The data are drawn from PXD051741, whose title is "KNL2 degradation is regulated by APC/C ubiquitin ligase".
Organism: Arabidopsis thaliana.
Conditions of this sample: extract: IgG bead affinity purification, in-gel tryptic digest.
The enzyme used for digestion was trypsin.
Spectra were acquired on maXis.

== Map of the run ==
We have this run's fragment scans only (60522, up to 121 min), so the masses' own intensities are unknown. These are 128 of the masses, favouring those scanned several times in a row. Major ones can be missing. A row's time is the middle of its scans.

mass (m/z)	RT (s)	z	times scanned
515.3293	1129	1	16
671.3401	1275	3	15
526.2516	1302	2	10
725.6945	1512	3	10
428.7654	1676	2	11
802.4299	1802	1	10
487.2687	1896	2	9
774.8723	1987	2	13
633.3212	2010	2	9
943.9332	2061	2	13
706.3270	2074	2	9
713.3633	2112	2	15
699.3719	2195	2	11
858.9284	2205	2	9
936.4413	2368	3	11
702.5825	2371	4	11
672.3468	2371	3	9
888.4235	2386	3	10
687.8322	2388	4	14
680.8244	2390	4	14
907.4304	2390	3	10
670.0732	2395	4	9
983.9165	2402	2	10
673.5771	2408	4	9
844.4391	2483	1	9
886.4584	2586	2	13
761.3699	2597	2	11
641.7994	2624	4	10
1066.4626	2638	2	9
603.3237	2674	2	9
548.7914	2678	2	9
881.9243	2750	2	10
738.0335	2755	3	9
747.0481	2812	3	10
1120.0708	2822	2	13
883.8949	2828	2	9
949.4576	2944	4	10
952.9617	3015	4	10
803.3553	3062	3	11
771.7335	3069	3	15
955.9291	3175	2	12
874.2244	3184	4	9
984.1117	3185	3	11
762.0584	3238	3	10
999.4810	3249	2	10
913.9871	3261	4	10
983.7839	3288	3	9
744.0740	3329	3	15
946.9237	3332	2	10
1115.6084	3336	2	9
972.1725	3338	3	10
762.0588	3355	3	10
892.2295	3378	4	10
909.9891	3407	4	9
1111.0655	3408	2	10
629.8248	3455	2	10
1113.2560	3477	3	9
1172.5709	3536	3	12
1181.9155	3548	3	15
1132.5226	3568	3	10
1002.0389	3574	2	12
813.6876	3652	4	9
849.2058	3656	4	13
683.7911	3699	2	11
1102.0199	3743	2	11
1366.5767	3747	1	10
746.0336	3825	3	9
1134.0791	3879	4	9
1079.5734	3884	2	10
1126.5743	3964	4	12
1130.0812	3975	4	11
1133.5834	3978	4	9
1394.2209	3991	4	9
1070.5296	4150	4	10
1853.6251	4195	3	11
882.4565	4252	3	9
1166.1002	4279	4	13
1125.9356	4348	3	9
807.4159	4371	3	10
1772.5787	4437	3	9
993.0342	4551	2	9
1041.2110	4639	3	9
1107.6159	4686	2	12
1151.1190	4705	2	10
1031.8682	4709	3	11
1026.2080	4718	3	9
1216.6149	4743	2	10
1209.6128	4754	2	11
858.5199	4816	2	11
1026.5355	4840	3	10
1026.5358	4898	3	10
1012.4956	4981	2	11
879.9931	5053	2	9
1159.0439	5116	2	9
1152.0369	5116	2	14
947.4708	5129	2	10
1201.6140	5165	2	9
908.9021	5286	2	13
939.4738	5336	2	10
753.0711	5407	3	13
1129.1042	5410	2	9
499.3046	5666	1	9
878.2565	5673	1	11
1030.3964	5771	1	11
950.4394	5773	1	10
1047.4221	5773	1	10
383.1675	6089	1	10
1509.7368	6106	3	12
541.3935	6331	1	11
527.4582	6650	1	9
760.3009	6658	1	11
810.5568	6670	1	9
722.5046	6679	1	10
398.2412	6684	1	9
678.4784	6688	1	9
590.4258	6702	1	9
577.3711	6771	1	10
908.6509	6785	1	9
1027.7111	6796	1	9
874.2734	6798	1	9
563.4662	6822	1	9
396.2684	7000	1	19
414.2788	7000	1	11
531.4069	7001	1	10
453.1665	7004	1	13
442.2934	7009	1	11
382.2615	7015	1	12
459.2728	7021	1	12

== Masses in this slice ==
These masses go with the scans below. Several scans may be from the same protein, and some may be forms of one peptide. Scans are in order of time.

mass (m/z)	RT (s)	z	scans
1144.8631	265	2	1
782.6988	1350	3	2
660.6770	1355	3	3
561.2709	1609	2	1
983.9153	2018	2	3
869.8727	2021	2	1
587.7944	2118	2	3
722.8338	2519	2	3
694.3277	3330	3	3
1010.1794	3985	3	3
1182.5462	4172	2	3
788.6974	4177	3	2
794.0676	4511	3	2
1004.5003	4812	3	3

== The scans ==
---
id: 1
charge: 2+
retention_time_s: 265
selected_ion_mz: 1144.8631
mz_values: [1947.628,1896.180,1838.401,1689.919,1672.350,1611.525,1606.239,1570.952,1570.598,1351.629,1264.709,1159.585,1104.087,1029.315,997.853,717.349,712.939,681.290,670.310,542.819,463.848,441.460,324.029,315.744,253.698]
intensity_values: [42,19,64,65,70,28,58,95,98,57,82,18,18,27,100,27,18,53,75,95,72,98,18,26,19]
Hits: unknown

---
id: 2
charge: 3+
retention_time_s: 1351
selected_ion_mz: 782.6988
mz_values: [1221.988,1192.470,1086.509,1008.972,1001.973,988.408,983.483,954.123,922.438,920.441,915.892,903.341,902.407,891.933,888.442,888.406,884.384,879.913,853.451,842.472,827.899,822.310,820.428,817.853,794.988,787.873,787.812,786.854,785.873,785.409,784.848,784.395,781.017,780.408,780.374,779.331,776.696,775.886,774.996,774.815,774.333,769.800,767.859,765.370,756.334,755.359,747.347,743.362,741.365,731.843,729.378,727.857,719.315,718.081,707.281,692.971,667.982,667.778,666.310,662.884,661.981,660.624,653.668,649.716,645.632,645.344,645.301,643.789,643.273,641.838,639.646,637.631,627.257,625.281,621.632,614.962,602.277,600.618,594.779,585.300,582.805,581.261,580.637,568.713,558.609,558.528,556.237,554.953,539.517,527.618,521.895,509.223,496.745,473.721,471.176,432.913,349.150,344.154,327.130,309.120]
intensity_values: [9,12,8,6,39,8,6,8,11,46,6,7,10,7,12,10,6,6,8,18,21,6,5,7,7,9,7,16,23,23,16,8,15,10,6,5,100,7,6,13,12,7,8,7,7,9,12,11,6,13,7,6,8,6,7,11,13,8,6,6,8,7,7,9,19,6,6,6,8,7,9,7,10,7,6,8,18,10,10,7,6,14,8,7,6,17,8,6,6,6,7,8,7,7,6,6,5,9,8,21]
Hits:
1. QSQYGQM[+15.9949]QSQHGQLQSEPIR (confidence 90%)
Protein: GYF domain-containing protein (C24_LOCUS2709, A0A5S9W2N9)
Assigned peaks: 729.378: y6, 842.472: y7, 582.805: y10(2+), 827.899: y14(2+), 891.933: y15(2+), 920.441: y16(2+), 1001.973: y17(2+), 344.154: b3, 1086.509: b19(2+), 888.442: y16-CH4SO(2+), 327.130: b3-NH3, 822.310: b7-NH3, 776.696: parent-H2O(3+), 349.150: int(QYG)

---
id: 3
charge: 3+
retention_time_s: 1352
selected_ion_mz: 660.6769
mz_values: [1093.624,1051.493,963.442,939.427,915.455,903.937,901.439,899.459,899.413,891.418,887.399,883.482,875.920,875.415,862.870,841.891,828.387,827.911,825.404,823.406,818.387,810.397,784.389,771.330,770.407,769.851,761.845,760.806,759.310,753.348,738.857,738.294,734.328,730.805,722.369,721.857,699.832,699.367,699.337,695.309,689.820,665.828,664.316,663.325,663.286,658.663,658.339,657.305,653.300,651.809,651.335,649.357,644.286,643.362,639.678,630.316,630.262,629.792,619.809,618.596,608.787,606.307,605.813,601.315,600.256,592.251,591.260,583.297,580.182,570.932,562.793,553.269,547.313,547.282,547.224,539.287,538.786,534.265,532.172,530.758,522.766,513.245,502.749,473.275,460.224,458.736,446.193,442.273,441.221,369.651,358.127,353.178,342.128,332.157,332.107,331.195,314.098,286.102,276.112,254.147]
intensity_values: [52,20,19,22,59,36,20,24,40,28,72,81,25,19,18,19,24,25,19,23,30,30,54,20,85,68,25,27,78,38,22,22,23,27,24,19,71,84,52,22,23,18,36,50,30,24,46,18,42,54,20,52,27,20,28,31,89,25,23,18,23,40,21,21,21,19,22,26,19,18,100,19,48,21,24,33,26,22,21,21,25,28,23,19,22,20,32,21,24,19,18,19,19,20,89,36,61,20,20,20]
Hits:
1. M[+15.9949]RNPDEKPLIAPEAAPSK (confidence 90%)
Protein: Proton pump-interactor 1 (PPI1, O23144)
Assigned peaks: 331.195: y3, 473.275: y5, 699.367: y7, 770.407: y8, 883.482: y9, 1093.624: y11, 547.313: y11(2+), 630.262: b5, 759.310: b6, 887.399: b7, 605.813: b10(2+), 825.404: b15(2+), 695.309: b6-CH4SO, 823.406: b7-CH4SO, 342.128: int(PDE)

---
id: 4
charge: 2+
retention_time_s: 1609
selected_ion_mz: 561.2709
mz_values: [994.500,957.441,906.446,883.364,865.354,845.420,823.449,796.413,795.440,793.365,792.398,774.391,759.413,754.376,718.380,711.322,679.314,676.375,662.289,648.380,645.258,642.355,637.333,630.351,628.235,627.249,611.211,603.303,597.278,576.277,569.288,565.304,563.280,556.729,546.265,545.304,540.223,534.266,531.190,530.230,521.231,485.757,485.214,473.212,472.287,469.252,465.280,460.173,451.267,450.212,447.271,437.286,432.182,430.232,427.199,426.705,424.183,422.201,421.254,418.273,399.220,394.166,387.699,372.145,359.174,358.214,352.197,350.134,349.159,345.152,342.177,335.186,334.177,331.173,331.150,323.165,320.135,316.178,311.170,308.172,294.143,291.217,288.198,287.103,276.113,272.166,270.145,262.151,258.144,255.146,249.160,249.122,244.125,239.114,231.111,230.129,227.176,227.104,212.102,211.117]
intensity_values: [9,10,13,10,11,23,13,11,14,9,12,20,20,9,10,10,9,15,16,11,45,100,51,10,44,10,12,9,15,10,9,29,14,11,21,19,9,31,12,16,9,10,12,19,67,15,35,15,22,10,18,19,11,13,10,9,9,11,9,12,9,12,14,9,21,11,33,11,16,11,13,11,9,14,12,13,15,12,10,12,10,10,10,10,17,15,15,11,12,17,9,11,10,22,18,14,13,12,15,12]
Hits:
1. FEAHADYIR (confidence 80%)
Protein: Coatomer subunit beta'-1 (At1g79990, Q9CAA0), if the peptide is right
Assigned peaks: 451.267: y3, 637.333: y5, 774.391: y6, 387.699: y6(2+), 845.420: y7, 485.214: b4, 957.441: y8-NH3, 249.122: a2

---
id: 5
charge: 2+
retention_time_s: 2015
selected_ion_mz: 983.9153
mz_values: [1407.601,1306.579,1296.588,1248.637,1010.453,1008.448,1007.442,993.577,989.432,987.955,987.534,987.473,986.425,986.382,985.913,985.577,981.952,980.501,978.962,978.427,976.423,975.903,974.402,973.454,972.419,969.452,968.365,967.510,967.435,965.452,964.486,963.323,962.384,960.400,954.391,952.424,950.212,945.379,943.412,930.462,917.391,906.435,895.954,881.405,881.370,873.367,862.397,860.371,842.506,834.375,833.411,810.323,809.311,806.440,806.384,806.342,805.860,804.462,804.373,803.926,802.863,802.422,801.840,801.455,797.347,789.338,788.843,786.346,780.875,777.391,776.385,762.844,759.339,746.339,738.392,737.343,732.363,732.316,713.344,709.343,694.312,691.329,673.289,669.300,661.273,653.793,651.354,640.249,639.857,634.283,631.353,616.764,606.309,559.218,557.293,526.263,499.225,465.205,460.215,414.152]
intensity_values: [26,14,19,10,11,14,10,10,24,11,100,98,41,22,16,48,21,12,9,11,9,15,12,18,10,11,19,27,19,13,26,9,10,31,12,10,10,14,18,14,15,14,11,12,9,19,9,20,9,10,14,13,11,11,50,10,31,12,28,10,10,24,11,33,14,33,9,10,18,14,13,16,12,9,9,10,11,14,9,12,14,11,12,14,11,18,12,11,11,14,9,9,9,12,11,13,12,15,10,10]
Hits:
1. STQNETQAFSNM[+15.9949]FGM[+15.9949]NK (confidence 90%)
Protein: GYF domain-containing protein (C24_LOCUS2709, A0A5S9W2N9)
Assigned peaks: 465.205: y4, 873.367: y7, 960.400: y8, 1306.579: y11, 653.793: y11(2+), 1407.601: y12, 661.273: b6, 789.338: b7, 860.371: b8, 1007.442: b9, 881.370: y15-NH3(2+), 989.432: b9-H2O

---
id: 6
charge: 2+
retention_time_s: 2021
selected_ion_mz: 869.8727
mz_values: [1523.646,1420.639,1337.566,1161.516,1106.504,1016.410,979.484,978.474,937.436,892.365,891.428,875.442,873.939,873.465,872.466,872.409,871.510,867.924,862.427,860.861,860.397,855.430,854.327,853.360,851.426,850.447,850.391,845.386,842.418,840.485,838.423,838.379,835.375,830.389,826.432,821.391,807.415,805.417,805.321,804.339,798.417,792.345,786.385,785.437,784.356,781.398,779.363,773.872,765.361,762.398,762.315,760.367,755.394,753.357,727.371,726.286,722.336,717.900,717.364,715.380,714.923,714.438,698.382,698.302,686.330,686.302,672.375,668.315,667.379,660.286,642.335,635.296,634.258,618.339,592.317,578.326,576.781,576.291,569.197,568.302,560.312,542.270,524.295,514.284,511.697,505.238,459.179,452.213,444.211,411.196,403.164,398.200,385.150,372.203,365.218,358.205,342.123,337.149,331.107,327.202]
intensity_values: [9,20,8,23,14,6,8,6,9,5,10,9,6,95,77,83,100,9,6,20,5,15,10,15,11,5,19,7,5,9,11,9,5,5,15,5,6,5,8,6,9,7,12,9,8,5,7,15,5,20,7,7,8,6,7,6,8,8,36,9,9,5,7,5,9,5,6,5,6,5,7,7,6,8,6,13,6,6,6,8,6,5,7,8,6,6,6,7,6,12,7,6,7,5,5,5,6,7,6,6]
Hits:
1. QSWDDESEGSGDSIVK (confidence 90%)
Protein: hypothetical protein (AT9943_LOCUS15764, A0A7G2EXT7)
Assigned peaks: 618.339: y6, 762.398: y8, 891.428: y9, 978.474: y10, 1337.566: y13, 1523.646: y14, 762.315: y14(2+), 660.286: y13-H2O(2+), 385.150: b3-NH3, 860.861: parent-H2O(2+)

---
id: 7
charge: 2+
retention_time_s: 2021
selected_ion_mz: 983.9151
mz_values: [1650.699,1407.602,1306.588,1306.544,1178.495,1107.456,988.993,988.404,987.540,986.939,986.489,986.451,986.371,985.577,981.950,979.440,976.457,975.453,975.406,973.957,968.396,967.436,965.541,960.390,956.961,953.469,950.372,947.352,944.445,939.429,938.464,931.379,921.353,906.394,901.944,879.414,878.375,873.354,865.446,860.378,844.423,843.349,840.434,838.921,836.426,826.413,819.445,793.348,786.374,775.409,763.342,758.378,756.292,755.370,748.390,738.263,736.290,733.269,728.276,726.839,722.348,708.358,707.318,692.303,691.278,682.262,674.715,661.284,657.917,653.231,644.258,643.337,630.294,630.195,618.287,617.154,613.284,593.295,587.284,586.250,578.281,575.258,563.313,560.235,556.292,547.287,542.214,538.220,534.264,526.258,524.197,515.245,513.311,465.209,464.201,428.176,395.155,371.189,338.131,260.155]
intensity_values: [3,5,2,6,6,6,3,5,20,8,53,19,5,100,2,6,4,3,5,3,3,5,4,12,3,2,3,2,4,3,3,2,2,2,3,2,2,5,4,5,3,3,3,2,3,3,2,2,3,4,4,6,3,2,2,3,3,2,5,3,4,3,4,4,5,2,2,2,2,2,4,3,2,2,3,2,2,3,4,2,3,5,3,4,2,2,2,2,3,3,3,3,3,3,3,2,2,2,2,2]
The same precursor as scan 5 and at about the same time. The peaks in common include scan 5's b6, b8, y4, y7, y8 and y12.
Hits:
1. STQNETQAFSNM[+15.9949]FGM[+15.9949]NK (confidence 90%)
Protein: GYF domain-containing protein (C24_LOCUS2709, A0A5S9W2N9)
Assigned peaks: 465.209: y4, 873.354: y7, 960.390: y8, 1107.456: y9, 1178.495: y10, 1306.544: y11, 1407.602: y12, 1650.699: y14, 560.235: b5, 661.284: b6, 860.378: b8, 931.379: y16-H2O(2+), 542.214: b5-H2O, 644.258: b6-NH3, 843.349: b8-NH3, 975.406: parent-NH3(2+)

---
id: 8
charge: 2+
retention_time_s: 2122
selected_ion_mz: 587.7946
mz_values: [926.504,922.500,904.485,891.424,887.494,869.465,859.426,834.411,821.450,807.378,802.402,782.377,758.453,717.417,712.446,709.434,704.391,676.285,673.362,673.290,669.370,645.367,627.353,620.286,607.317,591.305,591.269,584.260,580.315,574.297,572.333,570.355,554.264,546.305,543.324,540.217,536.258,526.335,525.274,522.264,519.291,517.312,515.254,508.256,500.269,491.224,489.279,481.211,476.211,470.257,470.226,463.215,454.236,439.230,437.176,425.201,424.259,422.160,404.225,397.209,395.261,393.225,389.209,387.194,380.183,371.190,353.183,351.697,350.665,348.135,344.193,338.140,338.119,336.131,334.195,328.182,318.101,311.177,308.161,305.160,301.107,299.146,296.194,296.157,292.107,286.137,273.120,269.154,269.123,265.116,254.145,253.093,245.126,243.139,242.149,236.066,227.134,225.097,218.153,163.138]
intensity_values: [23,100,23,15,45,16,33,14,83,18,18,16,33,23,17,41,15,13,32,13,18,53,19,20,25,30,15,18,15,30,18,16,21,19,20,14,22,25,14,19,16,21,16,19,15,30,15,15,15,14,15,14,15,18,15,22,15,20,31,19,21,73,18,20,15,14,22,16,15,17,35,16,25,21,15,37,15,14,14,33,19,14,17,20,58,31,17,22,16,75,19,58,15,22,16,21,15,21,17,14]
Hits:
1. DHTTLVDAFR (confidence 99%)
Protein: Coatomer subunit beta'-1 (At1g79990, Q9CAA0)
Assigned peaks: 393.225: y3, 508.256: y4, 607.317: y5, 821.450: y7, 922.500: y8, 253.093: b2, 782.377: b7, 305.160: y2-NH3, 491.224: y4-NH3, 351.697: y6-H2O(2+), 904.485: y8-H2O, 336.131: b3-H2O, 437.176: b4-H2O, 225.097: a2

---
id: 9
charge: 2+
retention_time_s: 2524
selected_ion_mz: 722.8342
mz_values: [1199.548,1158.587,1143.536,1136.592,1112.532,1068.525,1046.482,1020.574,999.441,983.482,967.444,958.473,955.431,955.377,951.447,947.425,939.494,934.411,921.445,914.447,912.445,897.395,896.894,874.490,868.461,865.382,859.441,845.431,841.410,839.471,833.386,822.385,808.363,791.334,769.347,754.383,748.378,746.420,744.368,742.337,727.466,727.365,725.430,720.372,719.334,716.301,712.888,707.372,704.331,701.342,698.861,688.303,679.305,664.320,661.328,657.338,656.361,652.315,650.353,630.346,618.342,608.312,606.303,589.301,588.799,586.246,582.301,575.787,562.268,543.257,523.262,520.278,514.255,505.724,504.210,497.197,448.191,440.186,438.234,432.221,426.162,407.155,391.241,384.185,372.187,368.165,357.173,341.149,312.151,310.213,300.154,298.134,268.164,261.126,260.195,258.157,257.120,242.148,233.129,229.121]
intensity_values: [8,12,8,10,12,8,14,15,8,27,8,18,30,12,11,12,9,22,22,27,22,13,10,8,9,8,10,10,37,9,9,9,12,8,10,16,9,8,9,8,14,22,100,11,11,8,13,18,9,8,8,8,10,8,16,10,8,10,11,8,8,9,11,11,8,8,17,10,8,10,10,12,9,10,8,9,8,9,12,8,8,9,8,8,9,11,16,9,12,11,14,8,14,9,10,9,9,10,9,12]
Hits:
1. GSTSEAASFSEMLK (confidence 90%)
Protein: GYF domain-containing protein (C24_LOCUS2709, A0A5S9W2N9)
Assigned peaks: 260.195: y2, 391.241: y3, 520.278: y4, 754.383: y6, 841.410: y7, 912.445: y8, 983.482: y9, 1112.532: y10, 1199.548: y11, 589.301: y5-H2O, 586.246: b7-H2O

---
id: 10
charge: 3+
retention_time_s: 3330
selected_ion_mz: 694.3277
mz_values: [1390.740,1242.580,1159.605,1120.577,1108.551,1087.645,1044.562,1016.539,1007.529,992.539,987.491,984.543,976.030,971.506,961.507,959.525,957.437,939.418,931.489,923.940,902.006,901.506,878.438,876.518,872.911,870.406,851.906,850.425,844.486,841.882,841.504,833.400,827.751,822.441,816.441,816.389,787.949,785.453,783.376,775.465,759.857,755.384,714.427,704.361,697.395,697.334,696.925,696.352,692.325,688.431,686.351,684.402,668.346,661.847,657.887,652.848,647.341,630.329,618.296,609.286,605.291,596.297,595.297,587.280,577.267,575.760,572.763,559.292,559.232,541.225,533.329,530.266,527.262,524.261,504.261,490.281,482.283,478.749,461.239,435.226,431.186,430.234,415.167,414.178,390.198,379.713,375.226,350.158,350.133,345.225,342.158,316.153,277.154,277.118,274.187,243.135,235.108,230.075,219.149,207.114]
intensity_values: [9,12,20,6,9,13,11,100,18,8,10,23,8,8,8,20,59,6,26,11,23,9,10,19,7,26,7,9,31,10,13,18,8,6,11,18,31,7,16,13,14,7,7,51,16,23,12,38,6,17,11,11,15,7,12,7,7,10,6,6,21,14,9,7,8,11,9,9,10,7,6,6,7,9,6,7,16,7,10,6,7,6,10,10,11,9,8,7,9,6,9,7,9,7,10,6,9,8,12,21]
Hits:
1. SFGSALEFVWSSDGEHAVR (confidence 99%)
Protein: Coatomer subunit beta'-1 (At1g79990, Q9CAA0)
Assigned peaks: 274.187: y2, 345.225: y3, 482.283: y4, 668.346: y6, 783.376: y7, 870.406: y8, 957.437: y9, 1242.580: y11, 759.857: y13(2+), 816.389: y14(2+), 851.906: y15(2+), 923.940: y17(2+), 235.108: b2, 692.325: b7, 939.418: y9-H2O, 207.114: a2

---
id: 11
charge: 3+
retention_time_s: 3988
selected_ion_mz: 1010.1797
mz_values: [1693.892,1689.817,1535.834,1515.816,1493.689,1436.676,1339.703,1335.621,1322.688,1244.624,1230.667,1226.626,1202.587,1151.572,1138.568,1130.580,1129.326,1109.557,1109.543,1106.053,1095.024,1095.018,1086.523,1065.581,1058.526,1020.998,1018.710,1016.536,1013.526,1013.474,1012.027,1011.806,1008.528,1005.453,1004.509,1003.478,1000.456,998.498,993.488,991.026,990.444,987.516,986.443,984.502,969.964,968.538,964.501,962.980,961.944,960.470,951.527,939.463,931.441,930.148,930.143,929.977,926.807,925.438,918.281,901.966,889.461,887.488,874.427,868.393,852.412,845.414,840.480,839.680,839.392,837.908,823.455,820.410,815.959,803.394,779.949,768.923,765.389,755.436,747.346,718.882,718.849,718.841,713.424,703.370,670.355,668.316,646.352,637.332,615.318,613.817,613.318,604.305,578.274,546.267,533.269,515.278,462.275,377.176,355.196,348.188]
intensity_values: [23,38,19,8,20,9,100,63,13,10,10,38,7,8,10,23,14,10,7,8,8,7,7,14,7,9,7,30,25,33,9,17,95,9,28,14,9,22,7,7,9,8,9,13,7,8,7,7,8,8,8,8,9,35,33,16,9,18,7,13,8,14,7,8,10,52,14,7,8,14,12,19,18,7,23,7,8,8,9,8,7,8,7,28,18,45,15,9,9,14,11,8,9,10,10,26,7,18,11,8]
Hits:
1. QAVLDSLIQEELPVGTPGQQSSFNISDR (confidence 90%)
Protein: GYF domain-containing protein (C24_LOCUS2709, A0A5S9W2N9)
Assigned peaks: 377.176: y3, 604.305: y5, 925.438: y8, 1335.621: y12, 668.316: y12(2+), 1436.676: y13, 718.841: y13(2+), 1493.689: y14, 747.346: y14(2+), 1689.817: y16, 845.414: y16(2+), 901.966: y17(2+), 1095.024: y20(2+), 1151.572: y21(2+), 840.480: b8, 968.538: b9, 1226.626: b11, 1339.703: b12, 1535.834: b14, 1693.892: b16, 1086.523: y20-NH3(2+), 823.455: b8-NH3, 951.527: b9-NH3, 1322.688: b12-NH3, 1004.509: parent-NH3(3+), 355.196: int(PVGT)

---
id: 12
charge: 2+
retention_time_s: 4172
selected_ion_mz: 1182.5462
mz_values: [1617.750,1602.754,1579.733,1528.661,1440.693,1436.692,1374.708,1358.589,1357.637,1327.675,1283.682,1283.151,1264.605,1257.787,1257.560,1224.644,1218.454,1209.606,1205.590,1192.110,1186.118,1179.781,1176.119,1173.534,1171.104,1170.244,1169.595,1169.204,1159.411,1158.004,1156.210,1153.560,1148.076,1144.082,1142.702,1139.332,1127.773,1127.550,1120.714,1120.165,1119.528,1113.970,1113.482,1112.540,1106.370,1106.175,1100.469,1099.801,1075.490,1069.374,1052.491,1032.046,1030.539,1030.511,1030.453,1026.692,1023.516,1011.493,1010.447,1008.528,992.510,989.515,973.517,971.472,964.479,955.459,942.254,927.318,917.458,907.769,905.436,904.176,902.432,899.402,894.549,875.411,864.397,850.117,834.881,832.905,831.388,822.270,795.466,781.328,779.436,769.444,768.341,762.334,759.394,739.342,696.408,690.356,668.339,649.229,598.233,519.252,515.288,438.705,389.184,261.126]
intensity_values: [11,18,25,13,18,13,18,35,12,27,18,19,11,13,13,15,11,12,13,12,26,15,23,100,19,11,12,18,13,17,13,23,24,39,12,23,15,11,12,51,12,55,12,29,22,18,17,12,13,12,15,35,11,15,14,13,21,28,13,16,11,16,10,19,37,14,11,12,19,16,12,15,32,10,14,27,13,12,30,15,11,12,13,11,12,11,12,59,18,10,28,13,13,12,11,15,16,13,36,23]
Hits:
1. QIDEEGIEDAFELLNETNER (confidence 90%)
Protein: Coatomer subunit beta'-1 (At1g79990, Q9CAA0)
Assigned peaks: 519.252: y4, 762.334: y6, 875.411: y7, 1264.605: y10, 668.339: y11(2+), 1579.733: y13, 1100.469: b10, 1602.754: b14, 971.472: y8-NH3, 598.233: b5-NH3, 768.341: b7-NH3, 1358.589: b12-H2O, 1173.534: parent-H2O(2+)

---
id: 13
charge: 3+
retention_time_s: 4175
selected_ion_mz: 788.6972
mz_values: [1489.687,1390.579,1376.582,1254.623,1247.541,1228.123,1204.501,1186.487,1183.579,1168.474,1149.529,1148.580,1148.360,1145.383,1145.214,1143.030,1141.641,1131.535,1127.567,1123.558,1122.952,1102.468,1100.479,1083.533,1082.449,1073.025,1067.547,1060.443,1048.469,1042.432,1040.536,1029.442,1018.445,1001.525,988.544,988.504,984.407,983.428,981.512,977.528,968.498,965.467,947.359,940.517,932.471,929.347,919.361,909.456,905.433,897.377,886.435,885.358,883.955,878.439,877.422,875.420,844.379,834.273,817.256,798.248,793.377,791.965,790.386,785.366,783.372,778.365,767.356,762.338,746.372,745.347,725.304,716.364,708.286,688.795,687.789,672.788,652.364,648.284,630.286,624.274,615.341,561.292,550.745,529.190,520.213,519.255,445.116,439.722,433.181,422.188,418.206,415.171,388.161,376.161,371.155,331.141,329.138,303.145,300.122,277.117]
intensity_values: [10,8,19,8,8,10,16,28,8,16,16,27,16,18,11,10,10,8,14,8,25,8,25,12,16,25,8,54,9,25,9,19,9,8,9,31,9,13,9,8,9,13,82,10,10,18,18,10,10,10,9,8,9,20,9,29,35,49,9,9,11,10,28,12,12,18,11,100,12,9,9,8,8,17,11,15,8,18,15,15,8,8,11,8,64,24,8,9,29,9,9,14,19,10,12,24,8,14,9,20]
Same neutral mass as scan 12, in a different charge state and at about the same time. Recurring here: that scan's b10, y4, y6 and y7.
Hits:
1. QIDEEGIEDAFELLNETNER (confidence 99%)
Protein: Coatomer subunit beta'-1 (At1g79990, Q9CAA0)
Assigned peaks: 418.206: y3, 519.255: y4, 648.284: y5, 762.338: y6, 875.420: y7, 988.504: y8, 785.366: b7, 1029.442: b9, 1100.479: b10, 1247.541: b11, 1376.582: b12, 1489.687: b13, 630.286: y5-H2O, 767.356: b7-H2O, 897.377: b8-NH3, 1082.449: b10-H2O

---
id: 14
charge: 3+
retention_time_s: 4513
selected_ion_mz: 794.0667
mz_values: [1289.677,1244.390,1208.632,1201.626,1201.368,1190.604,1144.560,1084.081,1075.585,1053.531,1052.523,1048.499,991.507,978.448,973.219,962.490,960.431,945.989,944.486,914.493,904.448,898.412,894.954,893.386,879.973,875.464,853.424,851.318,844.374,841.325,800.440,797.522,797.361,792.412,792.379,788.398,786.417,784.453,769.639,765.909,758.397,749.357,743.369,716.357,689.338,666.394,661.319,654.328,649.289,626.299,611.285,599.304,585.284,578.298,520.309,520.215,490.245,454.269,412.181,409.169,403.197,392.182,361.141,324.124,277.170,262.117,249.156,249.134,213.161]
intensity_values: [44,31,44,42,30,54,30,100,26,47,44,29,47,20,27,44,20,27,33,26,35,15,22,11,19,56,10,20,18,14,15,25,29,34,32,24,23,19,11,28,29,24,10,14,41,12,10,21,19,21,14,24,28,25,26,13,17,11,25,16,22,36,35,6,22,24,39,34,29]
Hits:
1. YLDTVEEQLVDLSSLLYDHK (confidence 99%)
Protein: hypothetical protein (AT9943_LOCUS15764, A0A7G2EXT7)
Assigned peaks: 875.464: y7, 962.490: y8, 1075.585: y9, 1289.677: y11, 765.909: y13(2+), 894.954: y15(2+), 944.486: y16(2+), 1052.523: y18(2+), 392.182: b3, 978.448: b8, 1190.604: b10, 960.431: b8-H2O, 249.156: a2, 788.398: parent-NH3(3+)

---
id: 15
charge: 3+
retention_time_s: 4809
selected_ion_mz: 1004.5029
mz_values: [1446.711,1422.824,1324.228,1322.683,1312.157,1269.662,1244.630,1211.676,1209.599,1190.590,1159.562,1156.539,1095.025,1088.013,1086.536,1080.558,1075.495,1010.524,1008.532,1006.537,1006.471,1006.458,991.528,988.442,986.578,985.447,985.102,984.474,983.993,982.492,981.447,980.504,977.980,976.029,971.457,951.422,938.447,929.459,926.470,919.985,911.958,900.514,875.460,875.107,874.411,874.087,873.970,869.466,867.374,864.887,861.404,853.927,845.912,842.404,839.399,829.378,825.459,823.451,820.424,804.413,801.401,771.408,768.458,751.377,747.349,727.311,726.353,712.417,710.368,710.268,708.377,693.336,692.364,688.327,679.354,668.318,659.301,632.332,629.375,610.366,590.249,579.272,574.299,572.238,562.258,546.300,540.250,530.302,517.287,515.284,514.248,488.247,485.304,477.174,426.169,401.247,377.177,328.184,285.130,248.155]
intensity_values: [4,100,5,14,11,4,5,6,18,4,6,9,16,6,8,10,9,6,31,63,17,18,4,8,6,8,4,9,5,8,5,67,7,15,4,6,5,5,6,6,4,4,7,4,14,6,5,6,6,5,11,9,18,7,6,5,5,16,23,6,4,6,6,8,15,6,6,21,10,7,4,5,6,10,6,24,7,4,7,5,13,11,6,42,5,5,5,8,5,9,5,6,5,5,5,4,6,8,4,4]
Against scan 11, this peptide measures about 17.03 Da lighter. The peaks in common include scan 11's y3, y12(2+), y14(2+) and y20(2+). Shifted by that mass: scan 11's b8 to 823.451, b11 to 1209.599, b12 to 1322.683.
Hits:
1. [-17.0265]-QAVLDSLIQEELPVGTPGQQSSFNISDR (confidence 90%)
Protein: GYF domain-containing protein (C24_LOCUS2709, A0A5S9W2N9)
Assigned peaks: 377.177: y3, 751.377: y6, 668.318: y12(2+), 747.349: y14(2+), 1095.025: y20(2+), 710.368: b7, 823.451: b8, 1080.558: b10, 1209.599: b11, 1322.683: b12, 579.272: b6-H2O, 692.364: b7-H2O, 693.336: b7-NH3

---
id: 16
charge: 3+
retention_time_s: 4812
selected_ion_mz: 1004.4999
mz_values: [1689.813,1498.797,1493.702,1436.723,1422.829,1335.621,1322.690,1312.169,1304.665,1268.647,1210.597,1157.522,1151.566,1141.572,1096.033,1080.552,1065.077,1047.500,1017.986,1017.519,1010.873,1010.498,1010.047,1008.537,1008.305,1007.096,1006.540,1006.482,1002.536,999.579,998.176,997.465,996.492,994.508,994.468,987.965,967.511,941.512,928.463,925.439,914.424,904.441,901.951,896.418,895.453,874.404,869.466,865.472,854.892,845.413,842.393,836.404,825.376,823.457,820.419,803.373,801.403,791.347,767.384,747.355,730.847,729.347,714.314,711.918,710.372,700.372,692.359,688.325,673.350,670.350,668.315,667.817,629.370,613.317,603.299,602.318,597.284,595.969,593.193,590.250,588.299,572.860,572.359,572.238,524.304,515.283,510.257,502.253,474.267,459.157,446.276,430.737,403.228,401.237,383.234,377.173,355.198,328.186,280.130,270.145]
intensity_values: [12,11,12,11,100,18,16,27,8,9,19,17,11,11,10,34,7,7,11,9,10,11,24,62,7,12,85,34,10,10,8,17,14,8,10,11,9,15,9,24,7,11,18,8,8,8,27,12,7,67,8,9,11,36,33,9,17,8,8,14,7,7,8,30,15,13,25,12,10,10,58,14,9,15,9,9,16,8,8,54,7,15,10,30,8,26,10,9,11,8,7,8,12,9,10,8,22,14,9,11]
Same precursor as scan 15 and at about the same time. Recurring here: scan 15's b7, b8, b10, b12, y3, y12(2+) and y14(2+).
Hits:
1. [-17.0265]-QAVLDSLIQEELPVGTPGQQSSFNISDR (confidence 90%)
Protein: GYF domain-containing protein (C24_LOCUS2709, A0A5S9W2N9)
Assigned peaks: 377.173: y3, 925.439: y8, 1335.621: y12, 668.315: y12(2+), 1493.702: y14, 747.355: y14(2+), 1689.813: y16, 845.413: y16(2+), 901.951: y17(2+), 1151.566: y21(2+), 510.257: b5, 597.284: b6, 710.372: b7, 823.457: b8, 1080.552: b10, 1322.690: b12, 836.404: y16-H2O(2+), 692.359: b7-H2O, 1304.665: b12-H2O, 328.186: int(VLD), 355.198: int(PVGT)

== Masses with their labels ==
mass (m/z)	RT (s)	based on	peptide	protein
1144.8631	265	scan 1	unknown	-
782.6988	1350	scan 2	QSQYGQM[+15.9949]QSQHGQLQSEPIR	GYF domain-containing protein (A0A5S9W2N9)
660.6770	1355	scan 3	M[+15.9949]RNPDEKPLIAPEAAPSK	PPI1
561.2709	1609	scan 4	FEAHADYIR (uncertain)	At1g79990, if the peptide is right
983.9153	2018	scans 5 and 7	STQNETQAFSNM[+15.9949]FGM[+15.9949]NK	GYF domain-containing protein (A0A5S9W2N9)
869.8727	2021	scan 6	QSWDDESEGSGDSIVK	hypothetical protein (A0A7G2EXT7)
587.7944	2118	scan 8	DHTTLVDAFR	At1g79990
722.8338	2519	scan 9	GSTSEAASFSEMLK	GYF domain-containing protein (A0A5S9W2N9)
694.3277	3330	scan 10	SFGSALEFVWSSDGEHAVR	At1g79990
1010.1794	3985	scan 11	QAVLDSLIQEELPVGTPGQQSSFNISDR	GYF domain-containing protein (A0A5S9W2N9)
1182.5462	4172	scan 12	QIDEEGIEDAFELLNETNER	At1g79990
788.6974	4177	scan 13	QIDEEGIEDAFELLNETNER	At1g79990
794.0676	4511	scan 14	YLDTVEEQLVDLSSLLYDHK	hypothetical protein (A0A7G2EXT7)
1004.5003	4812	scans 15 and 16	[-17.0265]-QAVLDSLIQEELPVGTPGQQSSFNISDR	GYF domain-containing protein (A0A5S9W2N9)

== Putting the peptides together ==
- Scans 2, 5, 7, 9, 11, 15 and 16: 4 peptides of GYF domain-containing protein (C24_LOCUS2709, A0A5S9W2N9). These scans cover residues 931-950, 1268-1284, 1317-1344 and 1420-1433 of its 1492 residues.
- Scans 6 and 14: 2 peptides of hypothetical protein (AT9943_LOCUS15764, A0A7G2EXT7). These scans cover residues 474-489 and 718-737 of its 1109 residues.
- Scans 8, 10, 12 and 13: 3 peptides of Coatomer subunit beta'-1 (At1g79990, Q9CAA0). These scans cover residues 387-405, 504-523 and 831-840 of its 920 residues. Scan 4 may belong here too.